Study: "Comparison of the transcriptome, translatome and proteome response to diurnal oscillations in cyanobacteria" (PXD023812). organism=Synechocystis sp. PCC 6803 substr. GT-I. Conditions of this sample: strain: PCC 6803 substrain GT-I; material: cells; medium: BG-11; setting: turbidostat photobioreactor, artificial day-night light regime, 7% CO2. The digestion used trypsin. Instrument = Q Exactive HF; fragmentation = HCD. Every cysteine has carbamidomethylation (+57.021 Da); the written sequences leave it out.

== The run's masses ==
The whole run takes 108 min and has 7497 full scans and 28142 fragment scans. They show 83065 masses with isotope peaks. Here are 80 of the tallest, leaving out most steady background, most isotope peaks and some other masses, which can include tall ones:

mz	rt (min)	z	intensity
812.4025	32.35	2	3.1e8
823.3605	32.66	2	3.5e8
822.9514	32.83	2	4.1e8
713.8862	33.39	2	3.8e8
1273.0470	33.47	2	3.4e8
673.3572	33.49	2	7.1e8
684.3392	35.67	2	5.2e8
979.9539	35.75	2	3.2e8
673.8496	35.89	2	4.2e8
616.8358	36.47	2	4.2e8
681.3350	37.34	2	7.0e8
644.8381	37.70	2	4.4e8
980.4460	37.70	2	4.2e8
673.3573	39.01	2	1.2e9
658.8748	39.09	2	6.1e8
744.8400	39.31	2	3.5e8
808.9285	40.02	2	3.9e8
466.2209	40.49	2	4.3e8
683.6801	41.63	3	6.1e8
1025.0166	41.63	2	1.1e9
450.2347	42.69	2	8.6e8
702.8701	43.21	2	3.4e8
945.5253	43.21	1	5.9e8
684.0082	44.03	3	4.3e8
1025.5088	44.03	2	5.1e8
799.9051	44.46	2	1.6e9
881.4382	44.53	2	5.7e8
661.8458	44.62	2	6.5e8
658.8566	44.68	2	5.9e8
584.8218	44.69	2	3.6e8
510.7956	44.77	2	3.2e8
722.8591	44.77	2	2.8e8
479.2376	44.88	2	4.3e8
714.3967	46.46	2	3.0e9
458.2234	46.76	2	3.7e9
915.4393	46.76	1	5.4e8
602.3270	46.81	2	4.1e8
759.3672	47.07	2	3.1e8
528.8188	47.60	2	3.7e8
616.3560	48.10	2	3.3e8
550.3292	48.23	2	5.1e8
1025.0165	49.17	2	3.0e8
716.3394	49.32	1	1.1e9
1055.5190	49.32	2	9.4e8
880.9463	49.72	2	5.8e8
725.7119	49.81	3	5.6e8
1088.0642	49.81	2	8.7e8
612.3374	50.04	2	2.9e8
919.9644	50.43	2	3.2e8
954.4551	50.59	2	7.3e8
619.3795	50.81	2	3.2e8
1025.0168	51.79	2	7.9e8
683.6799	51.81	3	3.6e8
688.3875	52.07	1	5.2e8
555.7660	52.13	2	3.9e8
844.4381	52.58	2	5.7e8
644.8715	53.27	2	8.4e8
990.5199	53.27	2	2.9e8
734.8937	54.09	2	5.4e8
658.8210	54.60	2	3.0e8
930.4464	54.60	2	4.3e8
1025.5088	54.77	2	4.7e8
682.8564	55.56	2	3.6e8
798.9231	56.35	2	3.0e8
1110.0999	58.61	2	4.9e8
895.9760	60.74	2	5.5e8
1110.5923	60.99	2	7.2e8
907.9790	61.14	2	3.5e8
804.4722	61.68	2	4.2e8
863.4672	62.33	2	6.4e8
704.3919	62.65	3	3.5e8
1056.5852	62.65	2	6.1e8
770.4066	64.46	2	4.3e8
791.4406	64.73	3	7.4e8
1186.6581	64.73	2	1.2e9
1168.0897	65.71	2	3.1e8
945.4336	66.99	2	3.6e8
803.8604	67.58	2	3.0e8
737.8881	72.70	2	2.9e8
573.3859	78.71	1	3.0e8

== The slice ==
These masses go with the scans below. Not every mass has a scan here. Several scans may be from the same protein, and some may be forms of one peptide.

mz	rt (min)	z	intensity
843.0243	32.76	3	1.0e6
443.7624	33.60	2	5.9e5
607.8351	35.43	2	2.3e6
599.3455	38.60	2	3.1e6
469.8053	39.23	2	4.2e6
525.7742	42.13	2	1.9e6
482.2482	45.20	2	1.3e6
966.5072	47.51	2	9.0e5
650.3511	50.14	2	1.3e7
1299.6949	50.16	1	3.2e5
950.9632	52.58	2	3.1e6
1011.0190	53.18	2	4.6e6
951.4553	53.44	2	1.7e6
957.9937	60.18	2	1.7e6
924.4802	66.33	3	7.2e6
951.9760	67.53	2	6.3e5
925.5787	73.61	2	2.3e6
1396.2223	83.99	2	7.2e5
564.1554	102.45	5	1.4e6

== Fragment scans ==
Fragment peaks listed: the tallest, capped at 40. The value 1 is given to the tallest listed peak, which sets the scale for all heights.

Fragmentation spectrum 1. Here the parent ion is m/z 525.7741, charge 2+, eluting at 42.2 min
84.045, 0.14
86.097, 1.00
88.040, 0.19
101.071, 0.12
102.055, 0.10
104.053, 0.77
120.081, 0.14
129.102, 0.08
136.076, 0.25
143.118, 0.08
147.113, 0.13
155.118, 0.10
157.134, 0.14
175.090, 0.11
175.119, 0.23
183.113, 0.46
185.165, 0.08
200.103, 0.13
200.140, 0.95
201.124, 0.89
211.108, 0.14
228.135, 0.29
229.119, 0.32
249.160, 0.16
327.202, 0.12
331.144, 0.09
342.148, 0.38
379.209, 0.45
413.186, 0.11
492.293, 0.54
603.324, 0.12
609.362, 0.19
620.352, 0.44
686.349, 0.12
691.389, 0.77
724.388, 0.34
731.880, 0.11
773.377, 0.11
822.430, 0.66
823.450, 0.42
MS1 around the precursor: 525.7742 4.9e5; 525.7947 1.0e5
Explained peaks: [(175.119, "y1"), (379.209, "y3"), (492.293, "y4"), (620.352, "y5"), (691.389, "y6"), (822.430, "y7"), (229.119, "b2"), (603.324, "y5-NH3"), (211.108, "b2-H2O"), (342.148, "b3-H2O"), (413.186, "b4-H2O"), (102.055, "a1"), (201.124, "a2"), (200.103, "int. AQ"), (331.144, "int. MAQ"), (84.045, "immonium E-H2O"), (86.097, "immonium L/I"), (101.071, "immonium Q"), (104.053, "immonium M"), (120.081, "immonium F")]
Match: EVMAQLGFR (prob. 99%)
From: Ferredoxin-dependent glutamate synthase 1 (gltB, P55037)

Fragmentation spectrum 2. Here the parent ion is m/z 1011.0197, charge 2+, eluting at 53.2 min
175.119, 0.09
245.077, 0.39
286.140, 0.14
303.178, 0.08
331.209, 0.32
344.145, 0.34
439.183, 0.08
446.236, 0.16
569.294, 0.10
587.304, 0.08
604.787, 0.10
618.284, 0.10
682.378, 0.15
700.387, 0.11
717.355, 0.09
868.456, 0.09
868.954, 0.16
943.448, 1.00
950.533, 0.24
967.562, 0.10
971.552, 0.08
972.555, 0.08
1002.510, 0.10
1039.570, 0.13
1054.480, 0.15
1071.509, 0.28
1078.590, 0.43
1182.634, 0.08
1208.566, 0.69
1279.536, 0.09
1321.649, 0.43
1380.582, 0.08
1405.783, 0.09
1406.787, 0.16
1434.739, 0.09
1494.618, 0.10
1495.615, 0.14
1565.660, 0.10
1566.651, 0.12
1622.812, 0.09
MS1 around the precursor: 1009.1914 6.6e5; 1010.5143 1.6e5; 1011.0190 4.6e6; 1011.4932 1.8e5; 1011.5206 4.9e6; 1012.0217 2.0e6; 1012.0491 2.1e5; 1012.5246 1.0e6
Explained peaks: [(175.119, "y1"), (331.209, "y3"), (446.236, "y4"), (618.284, "y6"), (717.355, "y7"), (943.448, "y9"), (1071.509, "y10"), (1208.566, "y11"), (604.787, "y11(2+)"), (1321.649, "y12"), (1434.739, "y13"), (1622.812, "y15"), (868.456, "y16(2+)"), (286.140, "b3"), (587.304, "b6"), (700.387, "b7"), (950.533, "b9"), (1078.590, "b10"), (1054.480, "y10-NH3"), (569.294, "b6-H2O"), (682.378, "b7-H2O"), (1002.510, "parent-NH3(2+)"), (868.954, "y16(2+) 13C")]
Match: GIDLSTILHQPEVGDDVGR (prob. 99%)
From: Ferredoxin-dependent glutamate synthase 1 (gltB, P55037)

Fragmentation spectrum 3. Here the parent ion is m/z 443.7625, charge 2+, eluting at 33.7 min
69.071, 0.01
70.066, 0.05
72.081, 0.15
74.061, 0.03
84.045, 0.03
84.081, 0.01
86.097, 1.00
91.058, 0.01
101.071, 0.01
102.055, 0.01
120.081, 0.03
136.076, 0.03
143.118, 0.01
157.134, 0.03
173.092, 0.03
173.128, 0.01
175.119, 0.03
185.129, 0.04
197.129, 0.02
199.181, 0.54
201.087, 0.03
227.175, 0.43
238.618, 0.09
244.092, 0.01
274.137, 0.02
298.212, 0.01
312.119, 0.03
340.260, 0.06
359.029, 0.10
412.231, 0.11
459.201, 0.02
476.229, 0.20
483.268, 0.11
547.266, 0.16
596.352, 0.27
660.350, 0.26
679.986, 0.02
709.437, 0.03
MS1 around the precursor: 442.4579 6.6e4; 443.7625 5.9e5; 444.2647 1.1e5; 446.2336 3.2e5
Explained peaks: [(175.119, "y1"), (476.229, "y4"), (238.618, "y4(2+)"), (547.266, "y5"), (274.137, "y5(2+)"), (660.350, "y6"), (227.175, "b2"), (340.260, "b3"), (412.231, "y4-CH4SO"), (459.201, "y4-NH3"), (483.268, "y5-CH4SO"), (596.352, "y6-CH4SO"), (709.437, "y7-CH4SO"), (199.181, "a2"), (157.134, "int. LA-CO"), (185.129, "int. LA"), (298.212, "int. LLA"), (70.066, "immonium P"), (86.097, "immonium L/I")]
Match: ILLAPM(+15.99)GR (prob. 98%)
From: Ferredoxin-dependent glutamate synthase 1 (gltB, P55037)

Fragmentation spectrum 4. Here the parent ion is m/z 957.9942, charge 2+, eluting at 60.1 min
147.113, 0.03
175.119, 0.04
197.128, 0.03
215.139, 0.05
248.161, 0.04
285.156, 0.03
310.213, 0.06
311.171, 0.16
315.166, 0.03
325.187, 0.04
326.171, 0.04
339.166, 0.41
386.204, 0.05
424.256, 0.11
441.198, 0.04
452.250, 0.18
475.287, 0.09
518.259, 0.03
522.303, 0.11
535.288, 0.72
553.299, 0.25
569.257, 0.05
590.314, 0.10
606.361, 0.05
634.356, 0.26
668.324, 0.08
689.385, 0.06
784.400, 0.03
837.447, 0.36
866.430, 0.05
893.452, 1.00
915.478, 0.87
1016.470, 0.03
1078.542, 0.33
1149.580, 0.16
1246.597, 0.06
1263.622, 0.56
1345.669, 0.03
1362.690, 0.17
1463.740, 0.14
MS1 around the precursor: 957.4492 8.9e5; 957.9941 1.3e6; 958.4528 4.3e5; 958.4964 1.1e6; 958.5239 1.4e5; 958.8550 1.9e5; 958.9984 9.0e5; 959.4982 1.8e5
Explained peaks: [(147.113, "y1"), (248.161, "y2"), (475.287, "y4"), (590.314, "y5"), (689.385, "y6"), (915.478, "y8"), (1078.542, "y9"), (1149.580, "y10"), (1263.622, "y11"), (1362.690, "y12"), (1463.740, "y13"), (339.166, "b3"), (452.250, "b4"), (553.299, "b5"), (837.447, "b8"), (1246.597, "y11-NH3"), (1345.669, "y12-NH3"), (535.288, "b5-H2O"), (634.356, "b6-H2O"), (311.171, "a3"), (424.256, "a4"), (197.128, "int. LT-H2O"), (215.139, "int. LT"), (285.156, "int. VNA"), (315.166, "int. TVN"), (326.171, "int. PEV"), (386.204, "int. TVNA"), (441.198, "int. PEVD"), (569.257, "int. PEVDQ"), (668.324, "int. PEVDQV")]
Match: (-17.03)-QNLLTVNAYPEVDQVTK (prob. 99%)
From: Adenylate kinase 2 (adk2, P72641)

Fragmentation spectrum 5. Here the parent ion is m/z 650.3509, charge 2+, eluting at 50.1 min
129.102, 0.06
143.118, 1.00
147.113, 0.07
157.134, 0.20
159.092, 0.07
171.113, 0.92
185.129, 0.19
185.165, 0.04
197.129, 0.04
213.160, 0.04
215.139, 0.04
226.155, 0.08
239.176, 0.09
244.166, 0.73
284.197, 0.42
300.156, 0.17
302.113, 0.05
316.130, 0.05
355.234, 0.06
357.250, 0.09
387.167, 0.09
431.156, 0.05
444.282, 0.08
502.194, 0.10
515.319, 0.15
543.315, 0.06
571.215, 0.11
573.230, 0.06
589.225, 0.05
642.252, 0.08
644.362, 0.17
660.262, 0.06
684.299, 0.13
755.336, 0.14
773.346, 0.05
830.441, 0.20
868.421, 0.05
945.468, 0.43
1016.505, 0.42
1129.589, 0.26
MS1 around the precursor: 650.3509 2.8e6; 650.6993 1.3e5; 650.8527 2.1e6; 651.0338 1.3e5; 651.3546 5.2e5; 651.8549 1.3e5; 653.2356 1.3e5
Explained peaks: [(147.113, "y1"), (244.166, "y2"), (357.250, "y3"), (444.282, "y4"), (515.319, "y5"), (644.362, "y6"), (830.441, "y7"), (945.468, "y8"), (1016.505, "y9"), (1129.589, "y10"), (171.113, "b2"), (284.197, "b3"), (355.234, "b4"), (129.102, "y1-H2O"), (226.155, "y2-H2O"), (143.118, "a2"), (157.134, "int. LA-CO"), (185.129, "int. LA"), (185.165, "int. VL-CO"), (213.160, "int. VL"), (300.156, "int. LAD"), (302.113, "int. DW"), (316.130, "int. WE"), (387.167, "int. WEA"), (431.156, "int. DWE"), (502.194, "int. ADWE"), (159.092, "immonium W")]
Match: AVLADWEASIPK (prob. 99%)
From: Ferredoxin-dependent glutamate synthase 1 (gltB, P55037)

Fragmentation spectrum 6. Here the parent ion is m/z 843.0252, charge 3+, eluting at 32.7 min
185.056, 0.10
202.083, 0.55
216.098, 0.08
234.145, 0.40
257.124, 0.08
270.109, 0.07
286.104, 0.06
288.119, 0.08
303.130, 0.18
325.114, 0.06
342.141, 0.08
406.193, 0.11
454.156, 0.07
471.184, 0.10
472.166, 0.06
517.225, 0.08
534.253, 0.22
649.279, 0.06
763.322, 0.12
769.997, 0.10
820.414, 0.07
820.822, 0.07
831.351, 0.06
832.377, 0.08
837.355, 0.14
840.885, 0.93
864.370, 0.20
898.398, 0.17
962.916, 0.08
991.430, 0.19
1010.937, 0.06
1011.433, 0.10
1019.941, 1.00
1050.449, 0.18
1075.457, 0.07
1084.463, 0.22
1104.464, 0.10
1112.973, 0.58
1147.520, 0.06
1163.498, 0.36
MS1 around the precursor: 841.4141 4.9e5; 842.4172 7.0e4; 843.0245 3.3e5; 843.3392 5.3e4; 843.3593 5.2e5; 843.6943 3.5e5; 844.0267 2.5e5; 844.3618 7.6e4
Explained peaks: [(234.145, "y2"), (406.193, "y4"), (534.253, "y5"), (649.279, "y6"), (763.322, "y7"), (864.370, "y8"), (1050.449, "y9"), (840.885, "y14(2+)"), (898.398, "y15(2+)"), (962.916, "y16(2+)"), (991.430, "y17(2+)"), (1019.941, "y18(2+)"), (1084.463, "y19(2+)"), (1112.973, "y20(2+)"), (1163.498, "y21(2+)"), (202.083, "b2"), (303.130, "b3"), (517.225, "y5-NH3"), (832.377, "y14-NH3(2+)"), (1010.937, "y18-H2O(2+)"), (1011.433, "y18-NH3(2+)"), (1075.457, "y19-H2O(2+)"), (1104.464, "y20-NH3(2+)"), (185.056, "b2-NH3"), (286.104, "b3-NH3"), (342.141, "b4-H2O"), (471.184, "b5-H2O"), (472.166, "b5-NH3"), (837.355, "parent-NH3(3+)"), (216.098, "int. NT"), (270.109, "int. TGE-H2O"), (288.119, "int. TGE")]
Match: SNTGEGGEDPERFTWTNDQGDSK (prob. 99%)
From: Ferredoxin-dependent glutamate synthase 1 (gltB, P55037)

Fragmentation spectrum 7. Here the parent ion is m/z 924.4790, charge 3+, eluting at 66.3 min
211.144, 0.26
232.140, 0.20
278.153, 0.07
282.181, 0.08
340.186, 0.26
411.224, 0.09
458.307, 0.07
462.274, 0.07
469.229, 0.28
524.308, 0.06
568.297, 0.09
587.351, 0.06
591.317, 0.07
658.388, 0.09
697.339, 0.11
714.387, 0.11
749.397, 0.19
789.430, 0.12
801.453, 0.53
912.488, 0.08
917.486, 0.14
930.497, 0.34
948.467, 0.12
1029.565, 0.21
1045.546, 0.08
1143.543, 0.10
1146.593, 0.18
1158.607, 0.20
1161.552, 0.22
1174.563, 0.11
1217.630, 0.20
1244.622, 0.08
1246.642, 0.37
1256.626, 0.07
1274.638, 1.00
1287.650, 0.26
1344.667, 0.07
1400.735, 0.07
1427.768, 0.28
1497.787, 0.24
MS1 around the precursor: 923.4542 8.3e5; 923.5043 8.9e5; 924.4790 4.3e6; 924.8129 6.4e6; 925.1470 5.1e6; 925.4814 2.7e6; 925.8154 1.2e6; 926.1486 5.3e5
Explained peaks: [(278.153, "y2"), (462.274, "y4"), (591.317, "y5"), (801.453, "y7"), (930.497, "y8"), (1029.565, "y9"), (1158.607, "y10"), (1287.650, "y11"), (1400.735, "y12"), (1497.787, "y13"), (749.397, "y13(2+)"), (1244.622, "y21(2+)"), (1161.552, "b10"), (1274.638, "b11"), (912.488, "y8-H2O"), (1143.543, "b10-H2O"), (1256.626, "b11-H2O"), (1246.642, "a11"), (211.144, "int. IP"), (340.186, "int. PLE"), (411.224, "int. PIEA"), (469.229, "int. PLEE"), (524.308, "int. PIEAI"), (568.297, "int. PLEEV"), (697.339, "int. PLEEVE")]
Match: GLLDFQDRESIPLEEVEPIEAIMK (prob. 99%)
From: Ferredoxin-dependent glutamate synthase 1 (gltB, P55037)

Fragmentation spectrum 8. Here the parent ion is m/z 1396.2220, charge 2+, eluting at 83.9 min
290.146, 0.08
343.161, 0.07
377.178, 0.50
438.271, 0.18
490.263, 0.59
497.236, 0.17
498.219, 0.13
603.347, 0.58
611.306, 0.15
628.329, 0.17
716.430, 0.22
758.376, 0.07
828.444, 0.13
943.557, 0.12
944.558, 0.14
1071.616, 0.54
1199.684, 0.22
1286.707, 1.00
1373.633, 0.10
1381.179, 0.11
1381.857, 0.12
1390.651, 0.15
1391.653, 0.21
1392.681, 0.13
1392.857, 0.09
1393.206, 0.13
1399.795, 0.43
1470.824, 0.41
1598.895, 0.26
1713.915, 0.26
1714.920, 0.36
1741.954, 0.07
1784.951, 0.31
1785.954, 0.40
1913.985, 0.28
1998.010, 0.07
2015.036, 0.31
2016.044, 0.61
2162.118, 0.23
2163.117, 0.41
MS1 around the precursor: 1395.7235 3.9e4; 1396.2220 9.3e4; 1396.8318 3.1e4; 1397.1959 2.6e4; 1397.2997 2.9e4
Explained peaks: [(290.146, "y2"), (377.178, "y3"), (490.263, "y4"), (603.347, "y5"), (716.430, "y6"), (943.557, "y8"), (1071.616, "y10"), (1199.684, "y11"), (1286.707, "y12"), (1399.795, "y13"), (1470.824, "y14"), (1598.895, "y15"), (1713.915, "y16"), (1784.951, "y17"), (1913.985, "y18"), (2015.036, "y19"), (2162.118, "y20"), (628.329, "b6"), (1390.651, "b13"), (1998.010, "y19-NH3"), (497.236, "b5-H2O"), (498.219, "b5-NH3"), (611.306, "b6-NH3"), (758.376, "b7-NH3"), (1373.633, "b13-NH3"), (343.161, "int. LDN"), (944.558, "y8 13C"), (1391.653, "b13 13C"), (1714.920, "y16 13C"), (1785.954, "y17 13C"), (2016.044, "y19 13C"), (2163.117, "y20 13C")]
Match: TALDNLFTEADQAISQGANLIILSDR at M+2 (prob. 99%)
From: Ferredoxin-dependent glutamate synthase 1 (gltB, P55037)

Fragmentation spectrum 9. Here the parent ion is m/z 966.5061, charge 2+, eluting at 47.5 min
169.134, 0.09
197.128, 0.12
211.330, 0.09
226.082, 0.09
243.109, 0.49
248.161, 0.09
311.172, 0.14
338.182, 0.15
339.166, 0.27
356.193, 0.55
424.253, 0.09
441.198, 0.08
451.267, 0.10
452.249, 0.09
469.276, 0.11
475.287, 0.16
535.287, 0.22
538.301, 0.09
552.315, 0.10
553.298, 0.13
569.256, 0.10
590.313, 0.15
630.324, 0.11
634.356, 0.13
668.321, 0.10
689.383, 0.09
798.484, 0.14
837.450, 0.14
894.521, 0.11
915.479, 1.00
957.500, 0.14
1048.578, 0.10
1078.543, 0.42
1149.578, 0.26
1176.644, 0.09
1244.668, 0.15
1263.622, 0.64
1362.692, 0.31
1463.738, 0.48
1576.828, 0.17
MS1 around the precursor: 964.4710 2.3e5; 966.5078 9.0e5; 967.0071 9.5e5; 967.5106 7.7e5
Compared with scan 4, the neutral mass is about 17.02 Da heavier. Recurring here: scan 4's y5, y6, y8, y9, y10, y11, y12 and y13. Moved by the same mass: scan 4's b3 to 356.193, b4 to 469.276.
Explained peaks: [(248.161, "y2"), (475.287, "y4"), (590.313, "y5"), (689.383, "y6"), (915.479, "y8"), (1078.543, "y9"), (1149.578, "y10"), (1263.622, "y11"), (1362.692, "y12"), (1463.738, "y13"), (1576.828, "y14"), (243.109, "b2"), (356.193, "b3"), (469.276, "b4"), (226.082, "b2-NH3"), (338.182, "b3-H2O"), (339.166, "b3-NH3"), (451.267, "b4-H2O"), (452.249, "b4-NH3"), (552.315, "b5-H2O"), (553.298, "b5-NH3"), (837.450, "b8-NH3"), (957.500, "parent-H2O(2+)"), (441.198, "int. PEVD"), (569.256, "int. PEVDQ"), (668.321, "int. PEVDQV")]
Match: QNLLTVNAYPEVDQVTK (prob. 99%)
From: Adenylate kinase 2 (adk2, P72641)

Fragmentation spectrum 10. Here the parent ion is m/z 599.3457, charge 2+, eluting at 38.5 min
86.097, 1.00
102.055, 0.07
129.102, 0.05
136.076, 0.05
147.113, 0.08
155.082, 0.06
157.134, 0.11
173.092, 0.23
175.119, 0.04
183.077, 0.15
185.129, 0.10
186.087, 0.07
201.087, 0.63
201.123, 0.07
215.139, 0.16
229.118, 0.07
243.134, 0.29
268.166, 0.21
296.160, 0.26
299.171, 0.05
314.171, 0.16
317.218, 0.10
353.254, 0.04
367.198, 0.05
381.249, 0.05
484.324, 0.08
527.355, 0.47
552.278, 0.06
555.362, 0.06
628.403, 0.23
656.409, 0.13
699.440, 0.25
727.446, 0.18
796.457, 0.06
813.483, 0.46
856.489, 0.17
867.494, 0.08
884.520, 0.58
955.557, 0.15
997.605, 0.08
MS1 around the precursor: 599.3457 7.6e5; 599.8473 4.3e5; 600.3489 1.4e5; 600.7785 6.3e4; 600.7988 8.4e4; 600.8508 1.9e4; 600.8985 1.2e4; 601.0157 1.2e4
Explained peaks: [(147.113, "y1"), (317.218, "y3"), (527.355, "y5"), (628.403, "y6"), (699.440, "y7"), (813.483, "y8"), (884.520, "y9"), (997.605, "y10"), (201.087, "b2"), (314.171, "b3"), (129.102, "y1-H2O"), (796.457, "y8-NH3"), (867.494, "y9-NH3"), (183.077, "b2-H2O"), (296.160, "b3-H2O"), (367.198, "b4-H2O"), (552.278, "b6-H2O"), (102.055, "a1"), (173.092, "a2"), (157.134, "int. AI-CO"), (185.129, "int. AI"), (186.087, "int. AN"), (268.166, "int. PLG"), (299.171, "int. IAN"), (381.249, "int. PLGI"), (86.097, "immonium L/I")]
Match: EAIANATPLGIK (prob. 99%)
From: Adenylate kinase 2 (adk2, P72641)

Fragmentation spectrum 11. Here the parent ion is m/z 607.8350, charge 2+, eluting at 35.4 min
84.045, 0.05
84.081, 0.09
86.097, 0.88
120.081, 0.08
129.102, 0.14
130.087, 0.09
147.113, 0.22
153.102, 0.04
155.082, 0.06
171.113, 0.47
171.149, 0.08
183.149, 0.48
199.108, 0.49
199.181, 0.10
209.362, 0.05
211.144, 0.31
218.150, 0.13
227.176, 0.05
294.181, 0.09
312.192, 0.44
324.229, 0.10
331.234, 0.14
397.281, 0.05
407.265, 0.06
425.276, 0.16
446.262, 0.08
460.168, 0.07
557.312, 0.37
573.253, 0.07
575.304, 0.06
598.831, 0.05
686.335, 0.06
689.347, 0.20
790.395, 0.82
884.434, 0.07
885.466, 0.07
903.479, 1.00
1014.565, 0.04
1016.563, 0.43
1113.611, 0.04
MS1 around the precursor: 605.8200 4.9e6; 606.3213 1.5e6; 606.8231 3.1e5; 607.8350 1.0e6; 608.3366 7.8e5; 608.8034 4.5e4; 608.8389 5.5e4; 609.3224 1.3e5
Explained peaks: [(147.113, "y1"), (218.150, "y2"), (331.234, "y3"), (446.262, "y4"), (575.304, "y5"), (689.347, "y6"), (790.395, "y7"), (903.479, "y8"), (1016.563, "y9"), (1113.611, "y10"), (557.312, "y10(2+)"), (199.108, "b2"), (312.192, "b3"), (425.276, "b4"), (884.434, "b8"), (129.102, "y1-H2O"), (130.087, "y1-NH3"), (885.466, "y8-H2O"), (294.181, "b3-H2O"), (407.265, "b4-H2O"), (171.113, "a2"), (397.281, "a4"), (598.831, "parent-H2O(2+)"), (183.149, "int. PI-CO"), (199.181, "int. IL-CO"), (211.144, "int. PI"), (227.176, "int. IL"), (324.229, "int. PIL"), (460.168, "int. TNED"), (84.045, "immonium E-H2O"), (84.081, "immonium K-NH3"), (86.097, "immonium L/I")]
Match: TPILTNEDLAK (prob. 99%)
From: Ferredoxin-dependent glutamate synthase 1 (gltB, P55037)

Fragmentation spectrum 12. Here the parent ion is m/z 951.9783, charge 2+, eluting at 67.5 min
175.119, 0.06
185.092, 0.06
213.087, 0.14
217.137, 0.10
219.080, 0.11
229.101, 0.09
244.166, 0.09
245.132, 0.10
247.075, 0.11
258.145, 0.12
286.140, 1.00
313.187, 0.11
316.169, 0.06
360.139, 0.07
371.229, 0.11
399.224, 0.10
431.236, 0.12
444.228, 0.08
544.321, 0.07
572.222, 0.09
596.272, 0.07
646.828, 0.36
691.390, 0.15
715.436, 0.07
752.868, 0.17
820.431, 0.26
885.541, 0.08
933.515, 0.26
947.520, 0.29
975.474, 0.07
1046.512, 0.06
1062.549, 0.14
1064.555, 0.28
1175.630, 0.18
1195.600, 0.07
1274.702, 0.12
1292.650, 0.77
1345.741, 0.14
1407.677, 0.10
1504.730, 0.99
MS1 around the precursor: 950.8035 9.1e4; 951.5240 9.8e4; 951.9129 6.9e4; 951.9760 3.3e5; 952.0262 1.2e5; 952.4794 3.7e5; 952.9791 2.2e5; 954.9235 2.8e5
Explained peaks: [(175.119, "y1"), (431.236, "y3"), (544.321, "y4"), (691.390, "y5"), (820.431, "y6"), (933.515, "y7"), (1064.555, "y8"), (1195.600, "y9"), (1292.650, "y10"), (646.828, "y10(2+)"), (1407.677, "y11"), (1504.730, "y12"), (752.868, "y12(2+)"), (286.140, "b3"), (399.224, "b4"), (258.145, "a3"), (371.229, "a4"), (185.092, "int. PD-CO"), (213.087, "int. PD"), (229.101, "int. PM"), (360.139, "int. PMM"), (572.222, "int. PDPMM")]
Match: GDLLPDPMMIEFIQQR (prob. 99%)
From: Adenylate kinase 2 (adk2, P72641)
Probably co-isolated: MLAQLAVLDPAAFSEVVK/2 at m/z 951.52, with b2 245.132, b3 316.169, b4 444.228, y9 947.520, y10 1062.549, y11 1175.630, y12 1274.702, y13 1345.741

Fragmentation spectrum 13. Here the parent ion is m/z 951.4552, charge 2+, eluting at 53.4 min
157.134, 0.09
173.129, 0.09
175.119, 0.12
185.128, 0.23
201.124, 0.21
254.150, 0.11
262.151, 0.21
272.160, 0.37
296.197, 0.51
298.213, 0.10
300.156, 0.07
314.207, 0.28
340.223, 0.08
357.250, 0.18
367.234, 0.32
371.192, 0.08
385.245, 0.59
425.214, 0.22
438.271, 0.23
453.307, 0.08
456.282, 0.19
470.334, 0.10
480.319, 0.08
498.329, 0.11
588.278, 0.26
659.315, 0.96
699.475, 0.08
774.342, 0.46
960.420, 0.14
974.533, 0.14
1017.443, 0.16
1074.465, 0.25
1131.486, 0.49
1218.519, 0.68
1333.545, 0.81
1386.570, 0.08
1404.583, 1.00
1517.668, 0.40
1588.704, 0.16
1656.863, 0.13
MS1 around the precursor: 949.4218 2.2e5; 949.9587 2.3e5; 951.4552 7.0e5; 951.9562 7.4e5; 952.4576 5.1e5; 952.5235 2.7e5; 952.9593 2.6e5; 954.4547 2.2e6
Explained peaks: [(175.119, "y1"), (262.151, "y2"), (425.214, "y3"), (588.278, "y4"), (659.315, "y5"), (774.342, "y6"), (960.420, "y7"), (1017.443, "y8"), (1074.465, "y9"), (1131.486, "y10"), (1218.519, "y11"), (1333.545, "y12"), (1404.583, "y13"), (1517.668, "y14"), (1588.704, "y15"), (201.124, "b2"), (314.207, "b3"), (385.245, "b4"), (498.329, "b5"), (1386.570, "y13-H2O"), (296.197, "b3-H2O"), (367.234, "b4-H2O"), (480.319, "b5-H2O"), (173.129, "a2"), (357.250, "a4"), (470.334, "a5"), (157.134, "int. LA-CO"), (185.128, "int. LA"), (254.150, "int. SLA-H2O"), (272.160, "int. SLA"), (298.213, "int. LAL"), (300.156, "int. LAD"), (371.192, "int. ALAD")]
Match: LSLALADSGGGWN(+0.98)AYYSR (prob. 99%)
From: N-acetylmuramoyl-L-alanine amidase (amiA, P73736)

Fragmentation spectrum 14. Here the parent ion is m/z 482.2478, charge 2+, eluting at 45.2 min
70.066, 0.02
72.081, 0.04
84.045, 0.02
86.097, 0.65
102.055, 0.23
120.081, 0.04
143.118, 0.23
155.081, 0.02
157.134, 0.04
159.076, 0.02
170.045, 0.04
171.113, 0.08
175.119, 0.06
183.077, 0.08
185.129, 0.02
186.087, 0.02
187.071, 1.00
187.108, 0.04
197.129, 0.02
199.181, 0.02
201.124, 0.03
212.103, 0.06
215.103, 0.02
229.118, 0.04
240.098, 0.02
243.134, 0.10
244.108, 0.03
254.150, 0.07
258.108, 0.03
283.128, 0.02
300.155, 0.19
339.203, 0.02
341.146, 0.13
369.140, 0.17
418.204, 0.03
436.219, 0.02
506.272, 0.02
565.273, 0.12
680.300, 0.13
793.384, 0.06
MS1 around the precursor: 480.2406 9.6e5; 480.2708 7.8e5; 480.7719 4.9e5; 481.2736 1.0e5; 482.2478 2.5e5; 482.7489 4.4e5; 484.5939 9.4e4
Explained peaks: [(175.119, "y1"), (418.204, "y3"), (565.273, "y4"), (680.300, "y5"), (793.384, "y6"), (171.113, "b2"), (143.118, "a2"), (84.045, "immonium Q-NH3"), (86.097, "immonium L/I"), (120.081, "immonium F")]
Match: GLLDFQDR (prob. 99%)
From: Ferredoxin-dependent glutamate synthase 1 (gltB, P55037)

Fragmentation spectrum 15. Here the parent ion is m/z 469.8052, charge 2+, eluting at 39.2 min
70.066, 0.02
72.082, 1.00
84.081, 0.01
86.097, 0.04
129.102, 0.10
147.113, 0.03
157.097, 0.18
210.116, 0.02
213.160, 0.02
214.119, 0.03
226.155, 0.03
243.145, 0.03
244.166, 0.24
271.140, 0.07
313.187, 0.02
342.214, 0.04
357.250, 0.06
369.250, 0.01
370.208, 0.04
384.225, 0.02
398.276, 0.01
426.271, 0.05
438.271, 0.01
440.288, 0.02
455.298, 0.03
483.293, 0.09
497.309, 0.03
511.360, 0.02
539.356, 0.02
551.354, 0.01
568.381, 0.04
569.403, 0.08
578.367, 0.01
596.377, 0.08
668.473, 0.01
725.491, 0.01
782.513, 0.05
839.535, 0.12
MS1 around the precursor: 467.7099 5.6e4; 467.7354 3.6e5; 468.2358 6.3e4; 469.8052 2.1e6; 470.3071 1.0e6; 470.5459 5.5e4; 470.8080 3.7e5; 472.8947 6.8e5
Explained peaks: [(147.113, "y1"), (244.166, "y2"), (357.250, "y3"), (569.403, "y5"), (668.473, "y6"), (725.491, "y7"), (782.513, "y8"), (839.535, "y9"), (157.097, "b2"), (214.119, "b3"), (271.140, "b4"), (370.208, "b5"), (226.155, "y2-H2O"), (129.102, "a2"), (243.145, "a4"), (342.214, "a5"), (213.160, "int. VL"), (313.187, "int. GGVV"), (369.250, "int. GVVL"), (70.066, "immonium P"), (72.082, "immonium V"), (84.081, "immonium K-NH3"), (86.097, "immonium L/I")]
Match: VGGGVVLLPK (prob. 99%)
From: N-acetylmuramoyl-L-alanine amidase (amiA, P73736)

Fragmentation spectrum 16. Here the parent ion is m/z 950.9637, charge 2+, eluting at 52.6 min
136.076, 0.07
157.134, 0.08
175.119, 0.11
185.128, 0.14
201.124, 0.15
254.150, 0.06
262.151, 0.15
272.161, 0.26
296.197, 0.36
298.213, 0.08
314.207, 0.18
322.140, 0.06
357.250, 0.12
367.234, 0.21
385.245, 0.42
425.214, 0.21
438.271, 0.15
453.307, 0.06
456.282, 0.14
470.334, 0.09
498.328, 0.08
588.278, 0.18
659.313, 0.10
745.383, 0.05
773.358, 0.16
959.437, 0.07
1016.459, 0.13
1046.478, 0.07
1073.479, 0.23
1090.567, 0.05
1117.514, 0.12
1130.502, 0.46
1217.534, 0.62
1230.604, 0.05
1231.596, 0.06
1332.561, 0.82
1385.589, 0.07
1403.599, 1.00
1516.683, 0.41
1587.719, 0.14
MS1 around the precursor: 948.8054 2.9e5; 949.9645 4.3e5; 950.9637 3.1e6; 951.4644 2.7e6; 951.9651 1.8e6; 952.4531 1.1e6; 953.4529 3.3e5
Against scan 13, this peptide measures about 0.98 Da lighter. Recurring here: scan 13's b3, b4, b5, y1, y2, y3, y4 and y5. Shifted by that mass: scan 13's y6 to 773.358, y7 to 959.437, y8 to 1016.459, y9 to 1073.479, y10 to 1130.502.
Explained peaks: [(175.119, "y1"), (262.151, "y2"), (425.214, "y3"), (588.278, "y4"), (659.313, "y5"), (773.358, "y6"), (959.437, "y7"), (1016.459, "y8"), (1073.479, "y9"), (1130.502, "y10"), (1217.534, "y11"), (1332.561, "y12"), (1403.599, "y13"), (1516.683, "y14"), (1587.719, "y15"), (201.124, "b2"), (314.207, "b3"), (385.245, "b4"), (498.328, "b5"), (1385.589, "y13-H2O"), (296.197, "b3-H2O"), (367.234, "b4-H2O"), (357.250, "a4"), (470.334, "a5"), (157.134, "int. LA-CO"), (185.128, "int. LA"), (254.150, "int. SLA-H2O"), (272.161, "int. SLA"), (298.213, "int. LAL"), (136.076, "immonium Y")]
Match: LSLALADSGGGWNAYYSR (prob. 99%)
From: N-acetylmuramoyl-L-alanine amidase (amiA, P73736)

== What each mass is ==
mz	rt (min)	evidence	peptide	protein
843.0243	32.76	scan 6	SNTGEGGEDPERFTWTNDQGDSK	gltB
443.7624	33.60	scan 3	ILLAPM(+15.99)GR	gltB
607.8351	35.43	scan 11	TPILTNEDLAK	gltB
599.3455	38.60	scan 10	EAIANATPLGIK	adk2
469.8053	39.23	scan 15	VGGGVVLLPK	amiA
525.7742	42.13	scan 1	EVMAQLGFR	gltB
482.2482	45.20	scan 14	GLLDFQDR	gltB
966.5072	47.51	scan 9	QNLLTVNAYPEVDQVTK	adk2
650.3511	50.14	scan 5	AVLADWEASIPK	gltB
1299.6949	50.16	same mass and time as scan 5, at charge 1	AVLADWEASIPK	gltB
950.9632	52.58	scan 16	LSLALADSGGGWNAYYSR	amiA
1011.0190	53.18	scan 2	GIDLSTILHQPEVGDDVGR	gltB
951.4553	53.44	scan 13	LSLALADSGGGWN(+0.98)AYYSR	amiA
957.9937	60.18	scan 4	(-17.03)-QNLLTVNAYPEVDQVTK	adk2
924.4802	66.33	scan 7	GLLDFQDRESIPLEEVEPIEAIMK	gltB
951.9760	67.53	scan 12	GDLLPDPMMIEFIQQR	adk2
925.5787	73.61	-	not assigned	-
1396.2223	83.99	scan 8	TALDNLFTEADQAISQGANLIILSDR at M+2	gltB
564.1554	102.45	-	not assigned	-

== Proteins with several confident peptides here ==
- Scans 1, 2, 3, 5, 6, 7, 8, 11 and 14: 9 peptides of Ferredoxin-dependent glutamate synthase 1 (gltB, P55037). These scans cover residues 504-511, 588-598, 627-652, 875-898, 929-951, 1196-1204, 1229-1247 and 1492-1503 of its 1550 residues.
- Scans 4, 9, 10 and 12: 3 peptides of Adenylate kinase 2 (adk2, P72641). These scans cover residues 37-48, 56-71 and 159-175 of its 181 residues.
- Scans 13, 15 and 16: 2 peptides of N-acetylmuramoyl-L-alanine amidase (amiA, P73736). These scans cover residues 236-263 of its 649 residues.